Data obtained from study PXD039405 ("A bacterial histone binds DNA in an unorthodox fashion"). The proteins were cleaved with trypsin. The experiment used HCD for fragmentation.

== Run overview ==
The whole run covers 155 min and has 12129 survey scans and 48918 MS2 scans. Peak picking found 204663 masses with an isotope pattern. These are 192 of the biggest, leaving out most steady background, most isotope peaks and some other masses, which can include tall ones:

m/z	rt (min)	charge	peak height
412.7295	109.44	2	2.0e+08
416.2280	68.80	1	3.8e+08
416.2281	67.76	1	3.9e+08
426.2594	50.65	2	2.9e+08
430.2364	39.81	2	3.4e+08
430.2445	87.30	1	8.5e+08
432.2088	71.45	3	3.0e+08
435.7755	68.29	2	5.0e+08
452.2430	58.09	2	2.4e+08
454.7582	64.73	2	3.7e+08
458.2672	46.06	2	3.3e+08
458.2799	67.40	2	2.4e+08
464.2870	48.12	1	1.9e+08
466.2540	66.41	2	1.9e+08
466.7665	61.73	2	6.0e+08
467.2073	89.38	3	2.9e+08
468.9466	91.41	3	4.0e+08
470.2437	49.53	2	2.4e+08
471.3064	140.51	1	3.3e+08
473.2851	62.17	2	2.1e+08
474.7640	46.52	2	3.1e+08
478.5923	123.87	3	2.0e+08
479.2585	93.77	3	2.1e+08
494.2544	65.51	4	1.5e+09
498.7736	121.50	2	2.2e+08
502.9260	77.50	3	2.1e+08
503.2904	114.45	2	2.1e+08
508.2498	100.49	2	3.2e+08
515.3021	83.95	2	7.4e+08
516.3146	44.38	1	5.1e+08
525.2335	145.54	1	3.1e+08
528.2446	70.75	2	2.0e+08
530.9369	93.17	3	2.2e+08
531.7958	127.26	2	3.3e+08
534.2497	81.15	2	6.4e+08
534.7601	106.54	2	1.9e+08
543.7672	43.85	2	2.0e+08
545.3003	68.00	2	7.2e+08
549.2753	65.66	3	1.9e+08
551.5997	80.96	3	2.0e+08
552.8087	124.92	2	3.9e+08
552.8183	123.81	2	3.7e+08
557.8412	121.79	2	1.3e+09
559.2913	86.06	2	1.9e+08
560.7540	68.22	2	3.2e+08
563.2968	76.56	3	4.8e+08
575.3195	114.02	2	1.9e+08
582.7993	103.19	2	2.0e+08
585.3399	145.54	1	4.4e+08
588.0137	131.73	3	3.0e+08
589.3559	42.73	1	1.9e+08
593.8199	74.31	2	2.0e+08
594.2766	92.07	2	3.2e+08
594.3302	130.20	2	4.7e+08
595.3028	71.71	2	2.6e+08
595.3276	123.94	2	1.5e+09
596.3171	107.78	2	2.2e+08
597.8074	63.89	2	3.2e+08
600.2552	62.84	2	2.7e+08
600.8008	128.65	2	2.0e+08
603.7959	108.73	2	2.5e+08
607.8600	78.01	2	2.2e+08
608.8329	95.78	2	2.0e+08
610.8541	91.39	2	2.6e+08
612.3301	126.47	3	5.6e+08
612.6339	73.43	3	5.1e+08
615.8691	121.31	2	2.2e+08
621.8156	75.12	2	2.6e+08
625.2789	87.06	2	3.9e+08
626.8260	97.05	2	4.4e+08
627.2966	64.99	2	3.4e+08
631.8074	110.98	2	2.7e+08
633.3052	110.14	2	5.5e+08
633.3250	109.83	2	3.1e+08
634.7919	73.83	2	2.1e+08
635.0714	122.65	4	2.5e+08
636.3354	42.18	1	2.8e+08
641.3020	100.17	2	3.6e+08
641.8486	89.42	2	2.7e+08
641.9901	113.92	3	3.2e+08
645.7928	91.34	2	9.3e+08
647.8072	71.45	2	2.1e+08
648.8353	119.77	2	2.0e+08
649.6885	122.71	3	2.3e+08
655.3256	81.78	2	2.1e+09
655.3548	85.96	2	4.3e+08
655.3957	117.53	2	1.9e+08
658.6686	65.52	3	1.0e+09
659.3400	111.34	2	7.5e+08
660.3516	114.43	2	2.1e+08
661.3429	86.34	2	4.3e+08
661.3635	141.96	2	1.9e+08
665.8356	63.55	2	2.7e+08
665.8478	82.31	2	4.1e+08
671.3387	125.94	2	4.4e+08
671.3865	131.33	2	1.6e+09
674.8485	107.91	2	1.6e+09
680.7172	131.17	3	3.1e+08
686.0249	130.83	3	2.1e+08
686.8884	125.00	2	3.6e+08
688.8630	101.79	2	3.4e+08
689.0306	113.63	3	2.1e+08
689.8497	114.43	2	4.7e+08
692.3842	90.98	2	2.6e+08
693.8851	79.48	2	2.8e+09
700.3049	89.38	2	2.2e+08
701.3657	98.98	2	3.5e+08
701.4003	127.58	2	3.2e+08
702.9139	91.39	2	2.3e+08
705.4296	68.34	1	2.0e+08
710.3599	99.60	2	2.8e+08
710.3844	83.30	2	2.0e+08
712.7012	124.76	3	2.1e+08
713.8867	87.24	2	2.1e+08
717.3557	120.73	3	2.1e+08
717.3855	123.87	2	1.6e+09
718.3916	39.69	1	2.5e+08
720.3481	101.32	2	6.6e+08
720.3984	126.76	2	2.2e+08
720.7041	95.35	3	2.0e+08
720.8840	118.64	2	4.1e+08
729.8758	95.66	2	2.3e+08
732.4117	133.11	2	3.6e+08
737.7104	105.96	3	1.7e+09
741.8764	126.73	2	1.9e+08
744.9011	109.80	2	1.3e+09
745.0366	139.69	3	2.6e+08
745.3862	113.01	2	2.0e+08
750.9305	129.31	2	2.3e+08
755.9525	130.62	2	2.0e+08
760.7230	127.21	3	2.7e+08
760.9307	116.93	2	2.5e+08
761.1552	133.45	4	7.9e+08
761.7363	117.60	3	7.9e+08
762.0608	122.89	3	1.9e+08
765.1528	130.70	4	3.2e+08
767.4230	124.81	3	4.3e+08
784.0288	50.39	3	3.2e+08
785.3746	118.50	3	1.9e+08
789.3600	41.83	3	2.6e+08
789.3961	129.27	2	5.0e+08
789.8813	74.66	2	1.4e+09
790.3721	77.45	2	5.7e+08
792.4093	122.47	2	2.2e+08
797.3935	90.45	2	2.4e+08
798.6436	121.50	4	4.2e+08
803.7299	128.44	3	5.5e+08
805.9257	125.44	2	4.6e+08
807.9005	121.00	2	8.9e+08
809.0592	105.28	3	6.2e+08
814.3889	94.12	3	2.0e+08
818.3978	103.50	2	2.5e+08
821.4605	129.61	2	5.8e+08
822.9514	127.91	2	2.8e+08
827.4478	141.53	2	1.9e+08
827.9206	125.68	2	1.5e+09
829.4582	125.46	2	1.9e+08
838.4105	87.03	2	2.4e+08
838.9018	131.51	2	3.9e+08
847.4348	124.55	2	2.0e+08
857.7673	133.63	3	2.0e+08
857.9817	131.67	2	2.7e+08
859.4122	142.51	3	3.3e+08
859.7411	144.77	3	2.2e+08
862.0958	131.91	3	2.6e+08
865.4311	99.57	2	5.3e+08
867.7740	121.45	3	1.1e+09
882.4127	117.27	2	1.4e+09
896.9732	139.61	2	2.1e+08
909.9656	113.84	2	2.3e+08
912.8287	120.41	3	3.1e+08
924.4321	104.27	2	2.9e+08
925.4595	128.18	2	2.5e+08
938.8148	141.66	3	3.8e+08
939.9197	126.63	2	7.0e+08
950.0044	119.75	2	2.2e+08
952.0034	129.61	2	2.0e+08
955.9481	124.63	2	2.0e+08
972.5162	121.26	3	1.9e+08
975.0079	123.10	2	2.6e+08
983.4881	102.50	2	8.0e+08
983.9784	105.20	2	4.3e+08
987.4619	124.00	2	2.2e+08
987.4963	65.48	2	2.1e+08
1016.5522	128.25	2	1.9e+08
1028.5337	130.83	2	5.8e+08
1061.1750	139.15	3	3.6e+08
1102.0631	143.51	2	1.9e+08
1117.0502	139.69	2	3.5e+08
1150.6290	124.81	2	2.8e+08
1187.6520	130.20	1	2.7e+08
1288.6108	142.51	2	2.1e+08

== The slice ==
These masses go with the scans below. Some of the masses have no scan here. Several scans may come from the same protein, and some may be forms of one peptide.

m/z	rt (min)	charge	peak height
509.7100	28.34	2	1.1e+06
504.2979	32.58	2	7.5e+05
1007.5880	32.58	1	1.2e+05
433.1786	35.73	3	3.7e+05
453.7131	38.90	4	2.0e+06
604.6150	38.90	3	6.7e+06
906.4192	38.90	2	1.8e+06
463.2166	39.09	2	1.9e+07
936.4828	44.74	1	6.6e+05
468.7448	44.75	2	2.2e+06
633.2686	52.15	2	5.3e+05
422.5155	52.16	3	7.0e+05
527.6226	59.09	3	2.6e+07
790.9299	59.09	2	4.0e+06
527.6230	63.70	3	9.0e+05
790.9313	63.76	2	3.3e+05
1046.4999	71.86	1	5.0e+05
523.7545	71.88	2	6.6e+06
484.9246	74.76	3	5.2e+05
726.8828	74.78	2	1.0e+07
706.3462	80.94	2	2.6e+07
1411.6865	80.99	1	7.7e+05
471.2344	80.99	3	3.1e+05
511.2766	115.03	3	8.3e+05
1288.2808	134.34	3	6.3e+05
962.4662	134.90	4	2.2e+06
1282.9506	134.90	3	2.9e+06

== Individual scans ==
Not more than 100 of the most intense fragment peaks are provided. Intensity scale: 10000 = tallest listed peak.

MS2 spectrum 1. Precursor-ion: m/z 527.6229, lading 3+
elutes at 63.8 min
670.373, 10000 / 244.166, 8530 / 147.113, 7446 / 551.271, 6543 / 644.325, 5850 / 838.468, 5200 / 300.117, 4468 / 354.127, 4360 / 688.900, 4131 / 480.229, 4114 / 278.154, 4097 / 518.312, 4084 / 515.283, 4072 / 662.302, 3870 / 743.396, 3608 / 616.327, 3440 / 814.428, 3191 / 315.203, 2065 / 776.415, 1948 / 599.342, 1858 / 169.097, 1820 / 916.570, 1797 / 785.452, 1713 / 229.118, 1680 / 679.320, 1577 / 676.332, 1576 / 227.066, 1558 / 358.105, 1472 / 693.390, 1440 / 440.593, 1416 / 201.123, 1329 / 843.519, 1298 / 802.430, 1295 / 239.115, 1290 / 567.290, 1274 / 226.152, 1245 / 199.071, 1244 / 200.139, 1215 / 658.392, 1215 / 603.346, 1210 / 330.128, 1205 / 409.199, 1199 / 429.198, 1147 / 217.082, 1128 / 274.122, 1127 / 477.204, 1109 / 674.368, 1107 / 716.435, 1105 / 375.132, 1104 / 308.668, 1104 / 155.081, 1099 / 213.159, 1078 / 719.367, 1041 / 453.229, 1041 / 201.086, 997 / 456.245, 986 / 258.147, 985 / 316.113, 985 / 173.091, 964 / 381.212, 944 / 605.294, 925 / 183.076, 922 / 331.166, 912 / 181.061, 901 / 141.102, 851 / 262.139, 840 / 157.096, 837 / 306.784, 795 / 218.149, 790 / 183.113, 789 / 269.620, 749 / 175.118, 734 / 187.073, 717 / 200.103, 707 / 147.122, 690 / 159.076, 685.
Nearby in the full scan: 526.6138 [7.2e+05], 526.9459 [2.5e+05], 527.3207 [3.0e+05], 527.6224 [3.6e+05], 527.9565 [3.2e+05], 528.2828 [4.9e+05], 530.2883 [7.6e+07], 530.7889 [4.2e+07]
Call: KLVEEAPAVEAEAPK
Assignment confidence: 99%
Source protein: Uncharacterized protein (Bd0952, Q6MPA7)
Fragment matches: 147.113 [y1]; 244.166 [y2]; 258.147 [y5^2]; 315.203 [y3]; 330.128 [internal EEA]; 429.198 [internal VEEA]; 456.245 [y9^2]; 515.283 [y5]; 599.342 [b5]; 644.325 [y6]; 670.373 [b6]; 743.396 [y7]; 814.428 [y8]; 838.468 [b8]

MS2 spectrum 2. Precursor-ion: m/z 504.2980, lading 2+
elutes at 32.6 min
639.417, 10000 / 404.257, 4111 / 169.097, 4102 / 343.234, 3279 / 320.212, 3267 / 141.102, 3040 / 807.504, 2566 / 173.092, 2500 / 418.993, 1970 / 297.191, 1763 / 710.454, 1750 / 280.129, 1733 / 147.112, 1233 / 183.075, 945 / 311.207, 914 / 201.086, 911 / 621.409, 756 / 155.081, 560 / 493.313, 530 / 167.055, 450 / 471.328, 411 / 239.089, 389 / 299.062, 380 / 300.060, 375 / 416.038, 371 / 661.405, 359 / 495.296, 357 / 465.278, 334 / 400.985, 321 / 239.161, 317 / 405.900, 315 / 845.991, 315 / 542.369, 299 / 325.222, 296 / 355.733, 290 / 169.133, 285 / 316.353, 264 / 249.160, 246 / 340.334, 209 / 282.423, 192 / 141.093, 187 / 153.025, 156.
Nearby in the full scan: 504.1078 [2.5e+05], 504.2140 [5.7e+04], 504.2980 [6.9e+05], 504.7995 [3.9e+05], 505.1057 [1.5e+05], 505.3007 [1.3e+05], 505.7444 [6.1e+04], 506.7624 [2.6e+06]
Call: EAPAPAKPVK
Assignment confidence: 99%
Source protein: Uncharacterized protein (Bd0952, Q6MPA7)
Fragment matches: 141.102 [internal AP-CO]; 147.112 [y1]; 169.097 [internal AP]; 173.092 [a2]; 183.075 [b2-H2O]; 201.086 [b2]; 280.129 [b3-H2O]; 297.191 [internal PAK]; 320.212 [y6^2]; 325.222 [y3-H2O]; 343.234 [y3]; 355.733 [y7^2]; 404.257 [y8^2]; 465.278 [internal PAPAK]; 471.328 [y4]; 493.313 [internal PAKPV]; 495.296 [precursor-H2O^2]; 542.369 [y5]; 639.417 [y6]; 710.454 [y7]; 807.504 [y8]

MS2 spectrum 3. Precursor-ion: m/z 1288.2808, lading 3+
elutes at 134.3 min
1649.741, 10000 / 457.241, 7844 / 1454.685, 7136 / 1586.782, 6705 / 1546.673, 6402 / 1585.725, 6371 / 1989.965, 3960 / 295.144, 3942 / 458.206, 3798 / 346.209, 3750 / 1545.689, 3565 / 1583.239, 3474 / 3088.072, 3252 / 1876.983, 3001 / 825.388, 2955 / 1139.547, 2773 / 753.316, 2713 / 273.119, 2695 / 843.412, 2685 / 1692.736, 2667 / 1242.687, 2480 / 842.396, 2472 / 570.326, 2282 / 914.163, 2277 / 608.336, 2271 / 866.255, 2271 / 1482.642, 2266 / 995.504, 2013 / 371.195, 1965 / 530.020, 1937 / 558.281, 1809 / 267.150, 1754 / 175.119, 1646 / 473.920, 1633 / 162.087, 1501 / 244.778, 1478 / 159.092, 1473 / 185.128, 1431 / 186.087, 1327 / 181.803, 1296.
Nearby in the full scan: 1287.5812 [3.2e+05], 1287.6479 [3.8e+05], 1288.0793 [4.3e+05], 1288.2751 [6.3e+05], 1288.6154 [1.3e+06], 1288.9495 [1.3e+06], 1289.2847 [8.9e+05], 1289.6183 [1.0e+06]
Call: IASGQIESGIGGGTDTNSDIAGVLPHEFSWIM[+15.9949]MEAQK
Assignment confidence: 40%
Competing matches: IASGQIESGIGGGTDTNSDIAGVLPHEFSWIMM[+15.9949]EAQK 20%
Positional isomers that this scan does not fully resolve.
Source protein: Acetyl-CoA acyltransferase (Bd2070, Q6MLE2), if the peptide is right
Fragment matches (top candidate): 159.092 [immonium W]; 185.128 [b2]; 273.119 [internal SGQ]; 346.209 [y3]; 371.195 [internal QIE]; 457.241 [b5]; 570.326 [b6]; 753.316 [y6]; 825.388 [y13^2]; 843.412 [b9]; 995.504 [b11-H2O]; 1649.741 [y13]; 1989.965 [y17]

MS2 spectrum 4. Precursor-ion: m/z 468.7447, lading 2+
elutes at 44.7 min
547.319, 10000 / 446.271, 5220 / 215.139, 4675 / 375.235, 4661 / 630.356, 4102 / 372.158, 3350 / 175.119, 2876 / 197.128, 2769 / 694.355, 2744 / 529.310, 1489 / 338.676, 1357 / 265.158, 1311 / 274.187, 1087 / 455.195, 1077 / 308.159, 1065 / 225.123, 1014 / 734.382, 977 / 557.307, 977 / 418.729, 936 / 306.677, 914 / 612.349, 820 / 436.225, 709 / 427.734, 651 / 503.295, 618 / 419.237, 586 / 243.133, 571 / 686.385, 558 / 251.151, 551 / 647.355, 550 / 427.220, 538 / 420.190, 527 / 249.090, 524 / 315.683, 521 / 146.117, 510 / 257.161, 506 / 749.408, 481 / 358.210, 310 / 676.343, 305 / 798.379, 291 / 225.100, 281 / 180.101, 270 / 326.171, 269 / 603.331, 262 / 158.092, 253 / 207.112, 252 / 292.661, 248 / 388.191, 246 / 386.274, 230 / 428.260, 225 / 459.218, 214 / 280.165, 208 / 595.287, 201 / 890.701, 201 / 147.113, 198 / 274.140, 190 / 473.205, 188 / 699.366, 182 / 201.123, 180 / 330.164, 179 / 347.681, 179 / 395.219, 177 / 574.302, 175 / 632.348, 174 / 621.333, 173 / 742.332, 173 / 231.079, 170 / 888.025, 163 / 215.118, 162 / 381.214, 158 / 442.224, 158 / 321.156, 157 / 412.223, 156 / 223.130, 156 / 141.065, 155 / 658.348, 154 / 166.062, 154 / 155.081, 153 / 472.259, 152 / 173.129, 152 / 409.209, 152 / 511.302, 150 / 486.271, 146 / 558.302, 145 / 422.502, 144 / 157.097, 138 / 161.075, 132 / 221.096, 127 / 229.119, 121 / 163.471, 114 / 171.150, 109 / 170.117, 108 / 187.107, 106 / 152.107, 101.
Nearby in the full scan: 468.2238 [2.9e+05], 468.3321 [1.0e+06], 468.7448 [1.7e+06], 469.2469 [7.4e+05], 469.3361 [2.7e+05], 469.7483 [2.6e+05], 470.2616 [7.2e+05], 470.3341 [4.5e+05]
Call: ELM[+15.9949]TATVR
Assignment confidence: 99%
Source protein: Acetyl-CoA acyltransferase (Bd2070, Q6MLE2)
Fragment matches: 158.092 [y1-NH3]; 173.129 [internal TV-CO]; 175.119 [y1]; 201.123 [internal TV]; 215.139 [a2]; 221.096 [internal M[+15.9949]T-CO]; 225.123 [b2-H2O]; 231.079 [internal M[+15.9949]T-H2O]; 243.133 [b2]; 249.090 [internal M[+15.9949]T]; 257.161 [y2-NH3]; 265.158 [y5-H2O^2]; 274.140 [internal TAT]; 274.187 [y2]; 315.683 [y6-CH4SO^2]; 326.171 [b3-CH4SO]; 338.676 [y6-H2O^2]; 347.681 [y6^2]; 358.210 [y3-NH3]; 372.158 [b3-H2O]; 375.235 [y3]; 395.219 [y7-H2O^2]; 427.220 [b4-CH4SO]; 428.260 [y4-H2O]; 446.271 [y4]; 473.205 [b4-H2O]; 529.310 [y5-H2O]; 547.319 [y5]; 630.356 [y6-CH4SO]; 676.343 [y6-H2O]; 694.355 [y6]

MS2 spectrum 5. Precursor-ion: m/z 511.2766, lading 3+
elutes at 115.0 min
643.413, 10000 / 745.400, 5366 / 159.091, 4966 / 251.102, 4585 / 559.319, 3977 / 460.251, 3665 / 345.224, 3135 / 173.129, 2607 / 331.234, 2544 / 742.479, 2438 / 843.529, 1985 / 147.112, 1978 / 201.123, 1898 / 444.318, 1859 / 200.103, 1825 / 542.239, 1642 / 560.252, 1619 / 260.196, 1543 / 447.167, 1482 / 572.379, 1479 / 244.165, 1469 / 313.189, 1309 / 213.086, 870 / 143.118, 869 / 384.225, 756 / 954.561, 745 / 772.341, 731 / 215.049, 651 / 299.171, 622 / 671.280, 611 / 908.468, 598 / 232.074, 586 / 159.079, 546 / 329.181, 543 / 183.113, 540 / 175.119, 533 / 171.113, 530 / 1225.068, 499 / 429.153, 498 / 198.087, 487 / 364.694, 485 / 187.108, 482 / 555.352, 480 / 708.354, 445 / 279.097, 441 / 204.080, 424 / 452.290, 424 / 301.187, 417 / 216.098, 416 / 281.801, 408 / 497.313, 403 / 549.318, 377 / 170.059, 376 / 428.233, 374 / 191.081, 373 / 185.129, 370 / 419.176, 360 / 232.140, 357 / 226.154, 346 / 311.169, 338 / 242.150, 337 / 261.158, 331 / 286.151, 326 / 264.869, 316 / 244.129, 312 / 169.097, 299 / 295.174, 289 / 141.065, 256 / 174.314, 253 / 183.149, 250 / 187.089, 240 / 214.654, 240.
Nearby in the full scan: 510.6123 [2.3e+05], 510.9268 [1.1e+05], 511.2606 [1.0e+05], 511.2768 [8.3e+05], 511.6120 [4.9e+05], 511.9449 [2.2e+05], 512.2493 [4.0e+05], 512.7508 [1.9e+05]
Call: AC[+57.0215]GTGLETVAQIALK
Assignment confidence: 99%
Source protein: Acetyl-CoA acyltransferase (Bd2070, Q6MLE2)
Fragment matches: 147.112 [y1]; 198.087 [internal GTG-H2O]; 204.080 [a2]; 216.098 [internal GTG]; 232.074 [b2]; 260.196 [y2]; 299.171 [internal VAQ]; 313.189 [internal AQI]; 329.181 [internal GTGL]; 331.234 [y3]; 384.225 [internal AQIA]; 429.153 [b5-H2O]; 444.318 [y4]; 447.167 [b5]; 542.239 [b6-H2O]; 555.352 [y5-NH3]; 560.252 [b6]; 572.379 [y5]; 643.413 [y6]; 671.280 [b7-H2O]; 742.479 [y7]; 843.529 [y8]; 954.561 [y9-H2O]
Probably mixed in: DYWVDIGR (2+), giving 175.119 [y1]; 232.140 [y2]; 279.097 [b2]; 345.224 [y3]; 460.251 [y4]; 559.319 [y5]; 745.400 [y6]; 908.468 [y7]

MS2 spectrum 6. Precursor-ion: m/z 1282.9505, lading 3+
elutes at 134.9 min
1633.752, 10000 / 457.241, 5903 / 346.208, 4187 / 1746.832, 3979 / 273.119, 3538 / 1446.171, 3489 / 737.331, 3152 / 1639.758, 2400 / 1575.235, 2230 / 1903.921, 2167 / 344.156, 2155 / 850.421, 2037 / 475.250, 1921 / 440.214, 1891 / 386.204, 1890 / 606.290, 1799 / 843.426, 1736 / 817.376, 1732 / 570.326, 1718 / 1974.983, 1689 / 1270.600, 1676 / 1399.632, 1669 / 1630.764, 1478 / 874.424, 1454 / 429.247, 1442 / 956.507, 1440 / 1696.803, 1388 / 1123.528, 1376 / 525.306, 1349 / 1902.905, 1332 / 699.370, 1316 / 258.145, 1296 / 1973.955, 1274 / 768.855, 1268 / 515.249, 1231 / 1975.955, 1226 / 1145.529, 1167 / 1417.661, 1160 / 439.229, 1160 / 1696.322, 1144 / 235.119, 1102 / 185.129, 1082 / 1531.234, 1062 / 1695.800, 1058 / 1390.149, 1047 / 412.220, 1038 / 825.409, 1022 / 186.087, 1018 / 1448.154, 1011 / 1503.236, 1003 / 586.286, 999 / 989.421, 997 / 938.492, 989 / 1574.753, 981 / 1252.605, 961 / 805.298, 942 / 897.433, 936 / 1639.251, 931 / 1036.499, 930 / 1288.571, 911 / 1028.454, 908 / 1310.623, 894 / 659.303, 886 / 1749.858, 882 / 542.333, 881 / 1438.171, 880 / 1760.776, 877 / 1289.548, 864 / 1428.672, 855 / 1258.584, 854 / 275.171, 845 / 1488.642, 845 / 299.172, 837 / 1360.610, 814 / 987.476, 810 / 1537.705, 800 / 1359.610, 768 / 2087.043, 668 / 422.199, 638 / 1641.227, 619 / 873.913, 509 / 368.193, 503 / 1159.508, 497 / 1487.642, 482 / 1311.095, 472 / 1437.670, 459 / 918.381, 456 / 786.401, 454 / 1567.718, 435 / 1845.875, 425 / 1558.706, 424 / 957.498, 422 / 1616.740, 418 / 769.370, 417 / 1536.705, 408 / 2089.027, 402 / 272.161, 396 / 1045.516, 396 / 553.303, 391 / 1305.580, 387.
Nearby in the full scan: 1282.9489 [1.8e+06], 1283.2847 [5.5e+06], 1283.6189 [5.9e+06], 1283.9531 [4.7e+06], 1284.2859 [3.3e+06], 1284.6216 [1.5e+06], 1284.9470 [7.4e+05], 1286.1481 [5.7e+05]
Call: IASGQIESGIGGGTDTNSDIAGVLPHEFSWIMMEAQK
Assignment confidence: 99%
Source protein: Acetyl-CoA acyltransferase (Bd2070, Q6MLE2)
Fragment matches: 185.129 [b2]; 186.087 [internal GQ]; 235.119 [internal PH]; 258.145 [y2-NH3]; 272.161 [b3]; 273.119 [internal SGQ]; 275.171 [y2]; 299.172 [internal GQI]; 344.156 [internal ASGQ]; 346.208 [y3]; 386.204 [internal SGQI]; 429.247 [a5]; 439.229 [b5-H2O]; 440.214 [b5-NH3]; 457.241 [b5]; 475.250 [y4]; 542.333 [a6]; 553.303 [b6-NH3]; 570.326 [b6]; 606.290 [y5]; 699.370 [b7]; 737.331 [y6]; 768.855 [y12^2]; 769.370 [b8-NH3]; 786.401 [b8]; 817.376 [y13^2]; 825.409 [b9-H2O]; 843.426 [b9]; 850.421 [y7]; 873.913 [y14^2]; 938.492 [b10-H2O]; 956.507 [b10]; 987.476 [y17^2]; 1036.499 [y8]; 1123.528 [y9]; 1252.605 [y22^2]; 1270.600 [y10]; 1399.632 [y11]; 1417.661 [y26^2]; 1437.670 [y27-NH3^2]; 1438.171 [y27-NH3^2 M+1]; 1446.171 [y27^2]; 1531.234 [y29^2]; 1536.705 [y12]; 1574.753 [y30^2]; 1616.740 [y13-NH3]; 1630.764 [y31-NH3^2]; 1633.752 [y13]; 1639.251 [y31^2]; 1639.758 [y31^2 M+1]; 1695.800 [y32^2]; 1746.832 [y14]; 1760.776 [b19]; 1845.875 [y15]; 1902.905 [y16]; 1903.921 [y16 M+1]; 1973.955 [y17]; 2087.043 [y18]

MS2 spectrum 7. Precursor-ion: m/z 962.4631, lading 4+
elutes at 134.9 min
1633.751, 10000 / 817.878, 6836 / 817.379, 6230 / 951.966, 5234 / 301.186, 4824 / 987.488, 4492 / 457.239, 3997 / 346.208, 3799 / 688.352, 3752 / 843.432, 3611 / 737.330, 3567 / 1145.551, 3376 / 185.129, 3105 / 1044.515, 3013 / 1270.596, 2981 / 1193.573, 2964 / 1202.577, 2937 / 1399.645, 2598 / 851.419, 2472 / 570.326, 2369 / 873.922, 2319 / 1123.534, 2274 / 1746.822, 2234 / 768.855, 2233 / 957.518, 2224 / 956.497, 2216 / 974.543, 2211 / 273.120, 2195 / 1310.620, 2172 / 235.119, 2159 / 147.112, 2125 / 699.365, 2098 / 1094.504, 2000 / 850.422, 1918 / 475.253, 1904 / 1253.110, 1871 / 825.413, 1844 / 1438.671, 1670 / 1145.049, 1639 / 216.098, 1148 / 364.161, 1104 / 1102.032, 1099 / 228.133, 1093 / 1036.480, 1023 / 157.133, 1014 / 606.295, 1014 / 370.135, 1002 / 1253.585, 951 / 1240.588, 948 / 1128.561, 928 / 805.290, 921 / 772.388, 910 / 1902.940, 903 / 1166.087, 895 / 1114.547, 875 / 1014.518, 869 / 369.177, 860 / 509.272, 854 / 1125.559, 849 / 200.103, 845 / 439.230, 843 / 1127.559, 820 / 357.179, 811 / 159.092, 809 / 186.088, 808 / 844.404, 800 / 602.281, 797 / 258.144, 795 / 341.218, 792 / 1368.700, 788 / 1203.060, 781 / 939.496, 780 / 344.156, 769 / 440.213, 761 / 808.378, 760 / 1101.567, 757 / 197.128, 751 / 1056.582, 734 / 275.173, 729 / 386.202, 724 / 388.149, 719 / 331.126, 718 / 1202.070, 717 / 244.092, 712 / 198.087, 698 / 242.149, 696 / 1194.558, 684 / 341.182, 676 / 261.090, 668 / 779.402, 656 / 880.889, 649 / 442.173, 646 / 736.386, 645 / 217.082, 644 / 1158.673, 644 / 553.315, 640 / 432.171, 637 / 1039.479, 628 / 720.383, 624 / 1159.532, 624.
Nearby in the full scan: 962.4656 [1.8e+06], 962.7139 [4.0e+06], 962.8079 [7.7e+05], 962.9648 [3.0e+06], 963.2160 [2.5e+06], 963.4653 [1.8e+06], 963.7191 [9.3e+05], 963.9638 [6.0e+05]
The same neutral mass as scan 6, in a different charge state and at about the same time. Recurring here: scan 6's y11, y12^2, y13, y13^2, y14, y14^2, y16 and y17^2.
Call: IASGQIESGIGGGTDTNSDIAGVLPHEFSWIMMEAQK
Assignment confidence: 99%
Source protein: Acetyl-CoA acyltransferase (Bd2070, Q6MLE2)
Fragment matches: 147.112 [y1]; 157.133 [a2]; 159.092 [immonium W]; 185.129 [b2]; 186.088 [internal GQ]; 198.087 [internal TN-H2O]; 200.103 [internal AQ]; 216.098 [internal TN]; 217.082 [internal ES]; 228.133 [internal GIG]; 235.119 [internal PH]; 242.149 [internal QI]; 258.144 [y2-NH3]; 261.090 [internal ME]; 273.120 [internal SGQ]; 275.173 [y2]; 331.126 [internal DTN]; 341.218 [internal IAGV]; 344.156 [internal ASGQ]; 346.208 [y3]; 357.179 [internal DIAG]; 364.161 [internal PHE]; 369.177 [y6^2]; 386.202 [internal SGQI]; 432.171 [internal TDTN]; 439.230 [b5-H2O]; 440.213 [b5-NH3]; 457.239 [b5]; 475.253 [y4]; 570.326 [b6]; 606.295 [y5]; 699.365 [b7]; 737.330 [y6]; 768.855 [y12^2]; 808.378 [y13-H2O^2]; 817.379 [y13^2]; 817.878 [y13^2 M+1]; 825.413 [b9-H2O]; 843.432 [b9]; 850.422 [y7]; 873.922 [y14^2]; 939.496 [b10-NH3]; 951.966 [y16^2]; 956.497 [b10]; 987.488 [y17^2]; 1036.480 [y8]; 1123.534 [y9]; 1127.559 [b13]; 1128.561 [b13 M+1]; 1145.049 [y20^2]; 1145.551 [y20^2 M+1]; 1193.573 [y21-NH3^2]; 1202.070 [y21^2]; 1253.585 [y10-NH3]; 1270.596 [y10]; 1399.645 [y11]; 1633.751 [y13]; 1746.822 [y14]; 1902.940 [y16]

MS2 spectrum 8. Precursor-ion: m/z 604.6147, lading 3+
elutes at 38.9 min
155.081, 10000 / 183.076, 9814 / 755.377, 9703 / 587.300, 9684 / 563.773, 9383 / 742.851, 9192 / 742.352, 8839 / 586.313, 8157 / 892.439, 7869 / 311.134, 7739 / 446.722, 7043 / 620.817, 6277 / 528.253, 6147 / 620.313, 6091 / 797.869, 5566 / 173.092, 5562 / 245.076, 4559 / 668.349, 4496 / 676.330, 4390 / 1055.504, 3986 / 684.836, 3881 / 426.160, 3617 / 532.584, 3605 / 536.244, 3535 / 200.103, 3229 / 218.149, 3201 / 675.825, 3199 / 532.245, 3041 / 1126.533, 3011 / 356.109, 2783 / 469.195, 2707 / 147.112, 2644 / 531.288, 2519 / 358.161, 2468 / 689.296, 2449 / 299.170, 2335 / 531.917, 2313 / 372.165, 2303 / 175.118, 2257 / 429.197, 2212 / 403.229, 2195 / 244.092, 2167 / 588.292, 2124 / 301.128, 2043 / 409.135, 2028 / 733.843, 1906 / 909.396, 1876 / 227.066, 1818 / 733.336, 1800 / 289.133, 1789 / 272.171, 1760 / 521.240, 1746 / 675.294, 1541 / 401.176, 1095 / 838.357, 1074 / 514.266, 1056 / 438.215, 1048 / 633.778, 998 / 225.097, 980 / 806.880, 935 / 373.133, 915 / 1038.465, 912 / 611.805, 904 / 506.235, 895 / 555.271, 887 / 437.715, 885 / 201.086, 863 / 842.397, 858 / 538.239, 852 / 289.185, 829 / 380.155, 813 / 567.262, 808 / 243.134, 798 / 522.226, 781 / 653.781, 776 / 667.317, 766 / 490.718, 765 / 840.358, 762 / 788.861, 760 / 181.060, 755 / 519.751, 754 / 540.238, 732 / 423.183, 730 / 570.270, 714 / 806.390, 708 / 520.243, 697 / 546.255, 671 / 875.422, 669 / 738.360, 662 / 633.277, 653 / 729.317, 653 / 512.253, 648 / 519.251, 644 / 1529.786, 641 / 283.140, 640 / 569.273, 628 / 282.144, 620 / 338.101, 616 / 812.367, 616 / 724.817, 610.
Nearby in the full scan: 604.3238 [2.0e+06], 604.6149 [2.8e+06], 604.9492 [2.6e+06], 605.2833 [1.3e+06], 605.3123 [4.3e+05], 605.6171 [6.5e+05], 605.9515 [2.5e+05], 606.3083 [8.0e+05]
Call: EAQDELAYHSHQNAAK
Assignment confidence: 99%
Source protein: Acetyl-CoA acyltransferase (Bd2070, Q6MLE2)
Fragment matches: 147.112 [y1]; 173.092 [a2]; 183.076 [b2-H2O]; 200.103 [internal AQ]; 201.086 [b2]; 218.149 [y2]; 225.097 [internal HS]; 227.066 [internal DE-H2O]; 243.134 [internal EL]; 244.092 [internal QD]; 245.076 [internal DE]; 289.185 [y3]; 301.128 [internal YH]; 311.134 [b3-H2O]; 358.161 [internal DEL]; 372.165 [internal AYH]; 373.133 [internal QDE]; 403.229 [y4]; 426.160 [b4-H2O]; 429.197 [internal DELA]; 437.715 [y8-H2O^2]; 438.215 [y8-NH3^2]; 446.722 [y8^2]; 514.266 [y5-NH3]; 519.251 [y9-H2O^2]; 519.751 [y9-H2O^2 M+1]; 528.253 [y9^2]; 531.288 [y5]; 563.773 [y10^2]; 611.805 [y11-NH3^2]; 620.313 [y11^2]; 620.817 [y11^2 M+1]; 668.349 [y6]; 675.825 [y12-H2O^2]; 676.330 [y12-NH3^2]; 684.836 [y12^2]; 733.336 [y13-H2O^2]; 733.843 [y13-NH3^2]; 738.360 [y7-NH3]; 742.352 [y13^2]; 742.851 [y13^2 M+1]; 755.377 [y7]; 797.869 [y14-NH3^2]; 806.390 [y14^2]; 875.422 [y8-NH3]; 892.439 [y8]; 1038.465 [y9-NH3]; 1055.504 [y9]; 1126.533 [y10]

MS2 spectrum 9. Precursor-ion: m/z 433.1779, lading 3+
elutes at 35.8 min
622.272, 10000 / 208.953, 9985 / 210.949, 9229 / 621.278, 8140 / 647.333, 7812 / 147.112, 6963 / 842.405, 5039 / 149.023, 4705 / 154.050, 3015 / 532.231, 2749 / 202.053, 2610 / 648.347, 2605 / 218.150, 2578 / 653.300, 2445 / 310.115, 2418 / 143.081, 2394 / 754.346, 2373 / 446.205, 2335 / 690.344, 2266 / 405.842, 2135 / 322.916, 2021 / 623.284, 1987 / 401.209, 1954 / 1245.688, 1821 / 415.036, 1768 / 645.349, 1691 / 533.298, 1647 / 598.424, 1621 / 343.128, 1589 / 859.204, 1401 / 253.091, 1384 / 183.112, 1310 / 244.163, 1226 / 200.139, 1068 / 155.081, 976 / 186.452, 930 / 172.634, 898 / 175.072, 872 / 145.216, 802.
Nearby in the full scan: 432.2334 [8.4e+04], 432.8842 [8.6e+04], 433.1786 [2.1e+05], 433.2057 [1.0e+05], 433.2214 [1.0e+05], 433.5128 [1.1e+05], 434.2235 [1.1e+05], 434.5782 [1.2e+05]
Call: SM[+15.9949]GDHTEM[+15.9949]MVK
Assignment confidence: 50%
Competing matches: SM[+15.9949]GDHTEMM[+15.9949]VK 40%
Positional isomers that this scan does not fully resolve.
Source protein: Acetyl-CoA acyltransferase (Bd2070, Q6MLE2)
Fragment matches (top candidate): 147.112 [y1]; 446.205 [y7^2]; 532.231 [y9^2]; 653.300 [y5]; 690.344 [y6-CH4SO]; 754.346 [y6]

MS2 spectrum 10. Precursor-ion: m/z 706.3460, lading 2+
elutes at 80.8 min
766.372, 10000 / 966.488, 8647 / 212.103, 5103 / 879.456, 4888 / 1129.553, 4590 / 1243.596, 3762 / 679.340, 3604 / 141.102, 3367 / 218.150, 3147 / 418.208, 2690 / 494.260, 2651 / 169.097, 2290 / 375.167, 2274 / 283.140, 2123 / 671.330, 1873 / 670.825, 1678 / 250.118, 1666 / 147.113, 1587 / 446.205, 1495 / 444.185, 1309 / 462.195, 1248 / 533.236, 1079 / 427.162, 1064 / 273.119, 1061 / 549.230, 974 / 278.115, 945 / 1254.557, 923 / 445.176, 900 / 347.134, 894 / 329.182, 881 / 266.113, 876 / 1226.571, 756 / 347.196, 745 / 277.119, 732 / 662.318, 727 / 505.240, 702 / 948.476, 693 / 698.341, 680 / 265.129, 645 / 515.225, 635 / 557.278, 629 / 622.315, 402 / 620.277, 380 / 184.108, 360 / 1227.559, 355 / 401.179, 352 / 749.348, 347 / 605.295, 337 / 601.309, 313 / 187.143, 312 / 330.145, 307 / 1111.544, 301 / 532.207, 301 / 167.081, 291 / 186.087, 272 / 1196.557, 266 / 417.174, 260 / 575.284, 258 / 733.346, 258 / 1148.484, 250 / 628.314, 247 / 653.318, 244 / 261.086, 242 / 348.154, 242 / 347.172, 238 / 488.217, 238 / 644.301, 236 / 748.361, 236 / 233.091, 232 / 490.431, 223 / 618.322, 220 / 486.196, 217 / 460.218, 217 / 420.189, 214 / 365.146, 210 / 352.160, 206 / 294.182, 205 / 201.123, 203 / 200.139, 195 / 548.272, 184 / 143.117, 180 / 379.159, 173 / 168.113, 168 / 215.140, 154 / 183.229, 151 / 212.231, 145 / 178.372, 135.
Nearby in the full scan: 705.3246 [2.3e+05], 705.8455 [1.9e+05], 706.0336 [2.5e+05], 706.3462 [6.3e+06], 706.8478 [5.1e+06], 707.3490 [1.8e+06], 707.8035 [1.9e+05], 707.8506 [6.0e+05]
Call: APNYSISGQFEAK
Assignment confidence: 99%
Source protein: Uncharacterized protein (Bd0952, Q6MPA7)
Fragment matches: 141.102 [a2]; 147.113 [y1]; 169.097 [b2]; 184.108 [internal PN-CO]; 186.087 [internal GQ]; 200.139 [y2-H2O]; 201.123 [y2-NH3]; 212.103 [internal PN]; 218.150 [y2]; 250.118 [internal NY-CO]; 265.129 [b3-H2O]; 266.113 [b3-NH3]; 273.119 [internal SGQ]; 277.119 [internal FE]; 278.115 [internal NY]; 283.140 [b3]; 329.182 [y3-H2O]; 330.145 [internal FEA-H2O]; 347.134 [internal NYS-H2O]; 347.196 [y3]; 348.154 [internal FEA]; 365.146 [internal NYS]; 375.167 [internal PNY]; 418.208 [a4]; 420.189 [internal SGQF]; 446.205 [b4]; 462.195 [internal PNYS]; 494.260 [y4]; 505.240 [a5]; 515.225 [b5-H2O]; 533.236 [b5]; 575.284 [internal PNYSI]; 605.295 [y5-NH3]; 622.315 [y5]; 628.314 [b6-H2O]; 662.318 [y6-NH3]; 670.825 [y12^2]; 671.330 [y12^2 M+1]; 679.340 [y6]; 733.346 [b7]; 748.361 [y7-H2O]; 749.348 [y7-NH3]; 766.372 [y7]; 879.456 [y8]; 948.476 [y9-H2O]; 966.488 [y9]; 1111.544 [y10-H2O]; 1129.553 [y10]; 1226.571 [y11-NH3]; 1243.596 [y11]

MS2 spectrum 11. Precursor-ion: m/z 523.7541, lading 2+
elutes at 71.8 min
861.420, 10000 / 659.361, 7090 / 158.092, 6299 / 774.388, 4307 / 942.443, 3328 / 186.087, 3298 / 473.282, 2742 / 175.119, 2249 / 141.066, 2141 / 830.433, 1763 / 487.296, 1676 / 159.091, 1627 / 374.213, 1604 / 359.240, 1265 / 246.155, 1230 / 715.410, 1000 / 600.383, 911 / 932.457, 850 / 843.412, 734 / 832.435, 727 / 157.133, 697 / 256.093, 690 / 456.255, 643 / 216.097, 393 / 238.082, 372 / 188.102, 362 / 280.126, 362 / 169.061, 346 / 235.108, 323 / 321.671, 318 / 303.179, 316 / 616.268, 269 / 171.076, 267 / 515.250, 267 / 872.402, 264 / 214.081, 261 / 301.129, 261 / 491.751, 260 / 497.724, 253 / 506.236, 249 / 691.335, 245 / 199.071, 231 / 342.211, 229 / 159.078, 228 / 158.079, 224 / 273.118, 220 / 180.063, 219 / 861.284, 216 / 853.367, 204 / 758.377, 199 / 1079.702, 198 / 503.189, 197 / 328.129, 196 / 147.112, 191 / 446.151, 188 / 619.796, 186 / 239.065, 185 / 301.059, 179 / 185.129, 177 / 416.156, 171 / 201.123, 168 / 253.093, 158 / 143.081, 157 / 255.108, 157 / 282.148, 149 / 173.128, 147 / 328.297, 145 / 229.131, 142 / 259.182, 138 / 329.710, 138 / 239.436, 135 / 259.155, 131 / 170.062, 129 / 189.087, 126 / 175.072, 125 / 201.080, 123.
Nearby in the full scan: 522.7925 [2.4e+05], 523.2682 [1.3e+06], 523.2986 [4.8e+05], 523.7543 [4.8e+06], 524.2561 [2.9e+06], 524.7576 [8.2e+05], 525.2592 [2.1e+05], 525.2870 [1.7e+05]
Call: NASDWNLAR
Assignment confidence: 99%
Source protein: Acetyl-CoA acyltransferase (Bd2070, Q6MLE2)
Fragment matches: 157.133 [internal LA-CO]; 158.092 [a2]; 159.091 [immonium W]; 169.061 [b2-NH3]; 175.119 [y1]; 185.129 [internal LA]; 186.087 [b2]; 229.131 [y2-NH3]; 246.155 [y2]; 255.108 [b3-H2O]; 256.093 [b3-NH3]; 273.118 [b3]; 301.129 [internal WN]; 321.671 [y5-NH3^2]; 342.211 [y3-NH3]; 359.240 [y3]; 416.156 [internal DWN]; 456.255 [y4-NH3]; 473.282 [y4]; 503.189 [internal SDWN]; 659.361 [y5]; 774.388 [y6]; 843.412 [y7-H2O]; 861.420 [y7]; 932.457 [y8]
Probably mixed in: NTDDLLAGAR (2+), giving 216.097 [b2]; 303.179 [y3]; 374.213 [y4]; 446.151 [b4]; 487.296 [y5]; 600.383 [y6]; 715.410 [y7]; 830.433 [y8]

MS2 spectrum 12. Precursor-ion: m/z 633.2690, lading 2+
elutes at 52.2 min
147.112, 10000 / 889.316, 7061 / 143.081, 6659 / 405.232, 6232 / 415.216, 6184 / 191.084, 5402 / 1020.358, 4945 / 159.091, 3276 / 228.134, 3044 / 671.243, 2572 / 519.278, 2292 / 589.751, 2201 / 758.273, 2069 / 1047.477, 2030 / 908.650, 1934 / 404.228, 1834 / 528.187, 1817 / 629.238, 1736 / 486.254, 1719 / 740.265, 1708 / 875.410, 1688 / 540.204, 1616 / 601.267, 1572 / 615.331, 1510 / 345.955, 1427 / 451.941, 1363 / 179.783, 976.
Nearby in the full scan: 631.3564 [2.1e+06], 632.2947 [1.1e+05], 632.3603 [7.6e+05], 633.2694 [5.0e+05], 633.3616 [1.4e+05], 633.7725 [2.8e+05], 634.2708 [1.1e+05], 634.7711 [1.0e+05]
Call: SMGDHTEMMVK
Assignment confidence: 99%
Source protein: Acetyl-CoA acyltransferase (Bd2070, Q6MLE2)
Fragment matches: 147.112 [y1]; 191.084 [a2]; 528.187 [b5]; 589.751 [y10^2]; 629.238 [b6]; 740.265 [b7-H2O]; 758.273 [b7]; 875.410 [y7]; 889.316 [b8]; 1020.358 [b9]

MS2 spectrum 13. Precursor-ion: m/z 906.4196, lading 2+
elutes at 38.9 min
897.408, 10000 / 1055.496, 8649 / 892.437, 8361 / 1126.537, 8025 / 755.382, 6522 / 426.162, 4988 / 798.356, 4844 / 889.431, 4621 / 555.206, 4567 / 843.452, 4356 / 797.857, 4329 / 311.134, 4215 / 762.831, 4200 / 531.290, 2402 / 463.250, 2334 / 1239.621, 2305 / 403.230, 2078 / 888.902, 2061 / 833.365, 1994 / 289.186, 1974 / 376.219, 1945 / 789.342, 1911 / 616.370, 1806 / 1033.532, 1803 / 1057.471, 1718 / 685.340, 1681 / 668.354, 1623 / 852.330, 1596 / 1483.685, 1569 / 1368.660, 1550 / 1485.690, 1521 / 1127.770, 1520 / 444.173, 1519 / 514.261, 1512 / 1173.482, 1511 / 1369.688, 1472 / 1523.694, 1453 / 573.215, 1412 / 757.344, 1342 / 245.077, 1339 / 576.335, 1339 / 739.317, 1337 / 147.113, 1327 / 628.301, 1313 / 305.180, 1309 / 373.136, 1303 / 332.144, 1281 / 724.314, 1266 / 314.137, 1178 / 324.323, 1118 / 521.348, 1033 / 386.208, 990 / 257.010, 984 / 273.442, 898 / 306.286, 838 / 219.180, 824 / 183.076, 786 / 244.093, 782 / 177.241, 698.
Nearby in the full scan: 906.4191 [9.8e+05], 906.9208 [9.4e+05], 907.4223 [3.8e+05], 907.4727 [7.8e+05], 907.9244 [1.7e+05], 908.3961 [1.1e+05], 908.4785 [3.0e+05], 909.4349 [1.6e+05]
Same neutral mass as scan 8, in a different charge state and at about the same time. The peaks in common include that scan's y3, y4, y5, y6, y7, y8, y9 and y10.
Call: EAQDELAYHSHQNAAK
Assignment confidence: 99%
Source protein: Acetyl-CoA acyltransferase (Bd2070, Q6MLE2)
Fragment matches: 147.113 [y1]; 183.076 [b2-H2O]; 244.093 [internal QD]; 245.077 [internal DE]; 289.186 [y3]; 311.134 [b3-H2O]; 373.136 [internal QDE]; 386.208 [y4-NH3]; 403.230 [y4]; 426.162 [b4-H2O]; 444.173 [b4]; 514.261 [y5-NH3]; 531.290 [y5]; 555.206 [b5-H2O]; 573.215 [b5]; 668.354 [y6]; 739.317 [b7-H2O]; 755.382 [y7]; 757.344 [b7]; 789.342 [b14-NH3^2]; 797.857 [b14^2]; 798.356 [b14^2 M+1]; 833.365 [b15^2]; 892.437 [y8]; 897.408 [precursor-H2O^2]; 1055.496 [y9]; 1057.471 [b9]; 1126.537 [y10]; 1239.621 [y11]; 1368.660 [y12]; 1483.685 [y13]

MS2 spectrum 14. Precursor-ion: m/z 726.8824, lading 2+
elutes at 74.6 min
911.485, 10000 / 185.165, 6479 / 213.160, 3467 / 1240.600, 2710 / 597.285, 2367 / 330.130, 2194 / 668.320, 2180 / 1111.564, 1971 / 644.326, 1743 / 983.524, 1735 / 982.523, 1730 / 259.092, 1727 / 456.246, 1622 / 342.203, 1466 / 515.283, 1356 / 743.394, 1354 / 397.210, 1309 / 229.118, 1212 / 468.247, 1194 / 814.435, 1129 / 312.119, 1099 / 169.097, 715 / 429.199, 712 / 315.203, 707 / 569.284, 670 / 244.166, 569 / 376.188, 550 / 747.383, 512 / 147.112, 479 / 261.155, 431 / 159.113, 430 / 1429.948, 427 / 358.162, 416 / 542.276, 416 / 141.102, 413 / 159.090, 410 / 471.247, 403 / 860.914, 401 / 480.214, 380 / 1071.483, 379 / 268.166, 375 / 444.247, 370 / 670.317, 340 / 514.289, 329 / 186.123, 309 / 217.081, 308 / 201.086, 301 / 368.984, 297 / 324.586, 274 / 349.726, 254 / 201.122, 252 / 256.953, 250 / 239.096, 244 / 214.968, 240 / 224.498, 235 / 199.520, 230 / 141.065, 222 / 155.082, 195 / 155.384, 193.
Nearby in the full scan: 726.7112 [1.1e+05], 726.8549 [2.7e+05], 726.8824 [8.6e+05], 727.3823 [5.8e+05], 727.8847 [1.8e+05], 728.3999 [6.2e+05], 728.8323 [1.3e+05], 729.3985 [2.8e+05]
Relative to scan 1, the neutral mass is about 128.10 Da lighter. The peaks in common include scan 1's y1, y2, y3, y5, y6, y7, y8 and y9^2. Moved by the same mass: scan 1's b5 to 471.247 (b4 here).
Call: LVEEAPAVEAEAPK
Assignment confidence: 99%
Source protein: Uncharacterized protein (Bd0952, Q6MPA7)
Fragment matches: 141.102 [internal AP-CO]; 147.112 [y1]; 169.097 [internal AP]; 185.165 [a2]; 201.086 [internal EA]; 201.122 [internal VE-CO]; 213.160 [b2]; 229.118 [internal VE]; 244.166 [y2]; 259.092 [internal EE]; 268.166 [internal PAV]; 312.119 [internal EEA-H2O]; 315.203 [y3]; 330.130 [internal EEA]; 342.203 [b3]; 358.162 [internal VEE]; 397.210 [internal PAVE]; 429.199 [internal VEEA]; 444.247 [y4]; 456.246 [y9^2]; 468.247 [internal PAVEA]; 471.247 [b4]; 515.283 [y5]; 597.285 [internal PAVEAE]; 644.326 [y6]; 743.394 [y7]; 814.435 [y8]; 911.485 [y9]; 982.523 [y10]; 983.524 [y10 M+1]; 1111.564 [y11]; 1240.600 [y12]

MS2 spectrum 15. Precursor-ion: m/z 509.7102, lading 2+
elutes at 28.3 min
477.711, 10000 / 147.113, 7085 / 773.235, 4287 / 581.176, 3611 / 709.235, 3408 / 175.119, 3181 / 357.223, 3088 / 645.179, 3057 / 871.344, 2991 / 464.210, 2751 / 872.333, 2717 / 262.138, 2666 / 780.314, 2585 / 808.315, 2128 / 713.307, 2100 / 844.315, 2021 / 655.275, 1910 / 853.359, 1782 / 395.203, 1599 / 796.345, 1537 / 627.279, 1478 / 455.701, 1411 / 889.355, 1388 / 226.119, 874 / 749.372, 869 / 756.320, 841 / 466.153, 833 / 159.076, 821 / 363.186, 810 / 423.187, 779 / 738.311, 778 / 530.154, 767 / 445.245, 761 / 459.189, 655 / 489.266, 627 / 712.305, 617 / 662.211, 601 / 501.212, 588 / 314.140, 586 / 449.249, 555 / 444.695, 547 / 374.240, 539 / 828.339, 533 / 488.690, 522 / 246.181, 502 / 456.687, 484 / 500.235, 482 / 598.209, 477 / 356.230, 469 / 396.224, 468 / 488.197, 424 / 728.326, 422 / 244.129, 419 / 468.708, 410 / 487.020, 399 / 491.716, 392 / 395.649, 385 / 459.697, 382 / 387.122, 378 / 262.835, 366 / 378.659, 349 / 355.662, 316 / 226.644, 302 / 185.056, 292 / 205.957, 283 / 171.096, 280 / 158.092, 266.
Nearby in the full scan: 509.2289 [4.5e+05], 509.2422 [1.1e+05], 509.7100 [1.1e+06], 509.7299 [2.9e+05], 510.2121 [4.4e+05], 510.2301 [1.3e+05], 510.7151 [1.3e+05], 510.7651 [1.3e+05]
Call: TGM[+15.9949]SDDQVK plus a sodium ion in place of a proton (+21.982 Da), site not determined
Assignment confidence: 90%
Source protein: Uncharacterized protein (Bd0952, Q6MPA7)
Fragment matches: 147.113 [y1]; 159.076 [b2]; 246.181 [y2]; 356.230 [y3-H2O]; 374.240 [y3]; 459.189 [y8^2]; 466.153 [b5-CH4SO]; 477.711 [precursor-CH4SO^2]; 489.266 [y4]; 530.154 [b5]; 645.179 [b6]; 709.235 [b7-CH4SO]; 713.307 [y6]; 773.235 [b7]; 796.345 [y7-CH4SO]

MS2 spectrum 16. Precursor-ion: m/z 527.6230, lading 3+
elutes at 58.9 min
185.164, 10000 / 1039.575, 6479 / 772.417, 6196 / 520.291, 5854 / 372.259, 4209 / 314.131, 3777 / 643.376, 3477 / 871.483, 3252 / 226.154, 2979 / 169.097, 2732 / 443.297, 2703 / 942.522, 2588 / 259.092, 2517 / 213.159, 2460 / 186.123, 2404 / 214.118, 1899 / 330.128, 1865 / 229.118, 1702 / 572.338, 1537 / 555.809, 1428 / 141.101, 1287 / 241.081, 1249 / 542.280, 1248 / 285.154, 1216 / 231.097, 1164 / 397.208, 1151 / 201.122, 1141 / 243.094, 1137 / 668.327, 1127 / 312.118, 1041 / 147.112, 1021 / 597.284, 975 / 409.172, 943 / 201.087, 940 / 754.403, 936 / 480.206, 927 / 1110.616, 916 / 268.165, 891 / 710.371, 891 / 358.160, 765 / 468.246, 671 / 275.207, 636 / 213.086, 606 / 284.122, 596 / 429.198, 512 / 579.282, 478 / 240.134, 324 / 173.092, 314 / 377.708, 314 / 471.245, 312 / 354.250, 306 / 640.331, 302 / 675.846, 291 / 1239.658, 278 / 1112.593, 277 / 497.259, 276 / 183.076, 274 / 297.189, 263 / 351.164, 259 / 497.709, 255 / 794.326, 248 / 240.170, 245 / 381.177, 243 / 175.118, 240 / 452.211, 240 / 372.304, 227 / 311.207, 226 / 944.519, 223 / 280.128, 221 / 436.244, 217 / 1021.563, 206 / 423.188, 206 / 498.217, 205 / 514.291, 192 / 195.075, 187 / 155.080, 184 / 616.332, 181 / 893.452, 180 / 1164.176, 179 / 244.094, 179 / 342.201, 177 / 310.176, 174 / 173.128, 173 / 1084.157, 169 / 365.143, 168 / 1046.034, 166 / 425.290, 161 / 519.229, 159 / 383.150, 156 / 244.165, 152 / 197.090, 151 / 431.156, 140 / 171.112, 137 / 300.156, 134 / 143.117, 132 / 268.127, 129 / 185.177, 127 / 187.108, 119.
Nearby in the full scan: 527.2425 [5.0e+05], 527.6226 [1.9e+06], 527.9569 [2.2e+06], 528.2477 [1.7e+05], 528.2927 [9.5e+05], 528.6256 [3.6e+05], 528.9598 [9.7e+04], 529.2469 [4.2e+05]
Compared with scan 14, this peptide measures about 128.10 Da heavier. Shared peaks include that scan's b2, b3, b4 and y1. Shifted by that mass: that scan's y2 to 372.259 (y3 here), y3 to 443.297 (y4 here), y4 to 572.338 (y5 here), y5 to 643.376 (y6 here), y6 to 772.417 (y7 here).
Call: LVEEAPAVEAEAPKK
Assignment confidence: 99%
Source protein: Uncharacterized protein (Bd0952, Q6MPA7)
Fragment matches: 141.101 [internal AP-CO]; 143.117 [internal AV-CO]; 147.112 [y1]; 169.097 [internal AP]; 171.112 [internal AV]; 173.092 [internal EA-CO]; 183.076 [internal EA-H2O]; 185.164 [a2]; 201.087 [internal EA]; 201.122 [internal VE-CO]; 213.159 [b2]; 226.154 [internal PK]; 229.118 [internal VE]; 231.097 [internal EE-CO]; 240.134 [internal APA]; 241.081 [internal EE-H2O]; 259.092 [internal EE]; 268.165 [internal PAV]; 275.207 [y2]; 297.189 [internal APK]; 300.156 [internal AVE]; 312.118 [internal EEA-H2O]; 330.128 [internal EEA]; 342.201 [b3]; 354.250 [y3-H2O]; 358.160 [internal VEE]; 372.259 [y3]; 377.708 [y7-H2O^2]; 397.208 [internal PAVE]; 429.198 [internal VEEA]; 436.244 [y8^2]; 443.297 [y4]; 468.246 [internal PAVEA]; 471.245 [b4]; 520.291 [y10^2]; 542.280 [b5]; 555.809 [y11^2]; 572.338 [y5]; 597.284 [internal PAVEAE]; 643.376 [y6]; 675.846 [y13-H2O^2]; 710.371 [b7]; 754.403 [y7-H2O]; 772.417 [y7]; 871.483 [y8]; 942.522 [y9]; 1021.563 [y10-H2O]; 1039.575 [y10]; 1110.616 [y11]; 1239.658 [y12]

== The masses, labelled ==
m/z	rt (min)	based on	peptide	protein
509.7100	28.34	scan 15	TGM[+15.9949]SDDQVK plus a sodium ion in place of a proton (+21.982 Da), site not determined	Uncharacterized protein (Q6MPA7)
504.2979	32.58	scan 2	EAPAPAKPVK	Uncharacterized protein (Q6MPA7)
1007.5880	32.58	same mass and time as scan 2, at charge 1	EAPAPAKPVK	Uncharacterized protein (Q6MPA7)
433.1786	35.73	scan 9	SM[+15.9949]GDHTEM[+15.9949]MVK (site uncertain)	Acetyl-CoA acyltransferase (Q6MLE2)
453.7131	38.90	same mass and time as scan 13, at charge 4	EAQDELAYHSHQNAAK	Acetyl-CoA acyltransferase (Q6MLE2)
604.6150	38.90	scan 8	EAQDELAYHSHQNAAK	Acetyl-CoA acyltransferase (Q6MLE2)
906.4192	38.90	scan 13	EAQDELAYHSHQNAAK	Acetyl-CoA acyltransferase (Q6MLE2)
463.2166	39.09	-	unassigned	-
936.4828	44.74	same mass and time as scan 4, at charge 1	ELM[+15.9949]TATVR	Acetyl-CoA acyltransferase (Q6MLE2)
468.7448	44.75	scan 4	ELM[+15.9949]TATVR	Acetyl-CoA acyltransferase (Q6MLE2)
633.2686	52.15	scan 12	SMGDHTEMMVK	Acetyl-CoA acyltransferase (Q6MLE2)
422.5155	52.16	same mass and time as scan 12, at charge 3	SMGDHTEMMVK	Acetyl-CoA acyltransferase (Q6MLE2)
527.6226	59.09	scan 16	LVEEAPAVEAEAPKK	Uncharacterized protein (Q6MPA7)
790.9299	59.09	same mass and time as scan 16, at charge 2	LVEEAPAVEAEAPKK	Uncharacterized protein (Q6MPA7)
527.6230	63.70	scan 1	KLVEEAPAVEAEAPK	Uncharacterized protein (Q6MPA7)
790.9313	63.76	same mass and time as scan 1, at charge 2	KLVEEAPAVEAEAPK	Uncharacterized protein (Q6MPA7)
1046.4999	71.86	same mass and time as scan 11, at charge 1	NASDWNLAR	Acetyl-CoA acyltransferase (Q6MLE2)
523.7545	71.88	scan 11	NASDWNLAR	Acetyl-CoA acyltransferase (Q6MLE2)
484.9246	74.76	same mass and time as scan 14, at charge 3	LVEEAPAVEAEAPK	Uncharacterized protein (Q6MPA7)
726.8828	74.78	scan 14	LVEEAPAVEAEAPK	Uncharacterized protein (Q6MPA7)
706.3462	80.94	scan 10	APNYSISGQFEAK	Uncharacterized protein (Q6MPA7)
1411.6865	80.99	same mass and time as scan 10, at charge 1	APNYSISGQFEAK	Uncharacterized protein (Q6MPA7)
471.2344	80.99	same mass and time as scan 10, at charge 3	APNYSISGQFEAK	Uncharacterized protein (Q6MPA7)
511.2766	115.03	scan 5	AC[+57.0215]GTGLETVAQIALK	Acetyl-CoA acyltransferase (Q6MLE2)
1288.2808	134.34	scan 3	IASGQIESGIGGGTDTNSDIAGVLPHEFSWIM[+15.9949]MEAQK (only a guess)	Acetyl-CoA acyltransferase (Q6MLE2), if the peptide is right
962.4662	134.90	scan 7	IASGQIESGIGGGTDTNSDIAGVLPHEFSWIMMEAQK	Acetyl-CoA acyltransferase (Q6MLE2)
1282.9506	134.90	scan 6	IASGQIESGIGGGTDTNSDIAGVLPHEFSWIMMEAQK	Acetyl-CoA acyltransferase (Q6MLE2)

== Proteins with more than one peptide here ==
- Scans 1, 2, 10, 14, 15 and 16: 6 peptides of Uncharacterized protein (Bd0952, Q6MPA7). These scans cover residues 73-82, 109-124, 133-141 and 154-166 of its 205 residues.
- Scans 4, 5, 6, 7, 8, 9, 11, 12 and 13: 6 peptides of Acetyl-CoA acyltransferase (Bd2070, Q6MLE2). These scans cover residues 34-41, 65-73, 93-144, 178-188 and 195-210 of its 427 residues. Scan 3 may belong here too.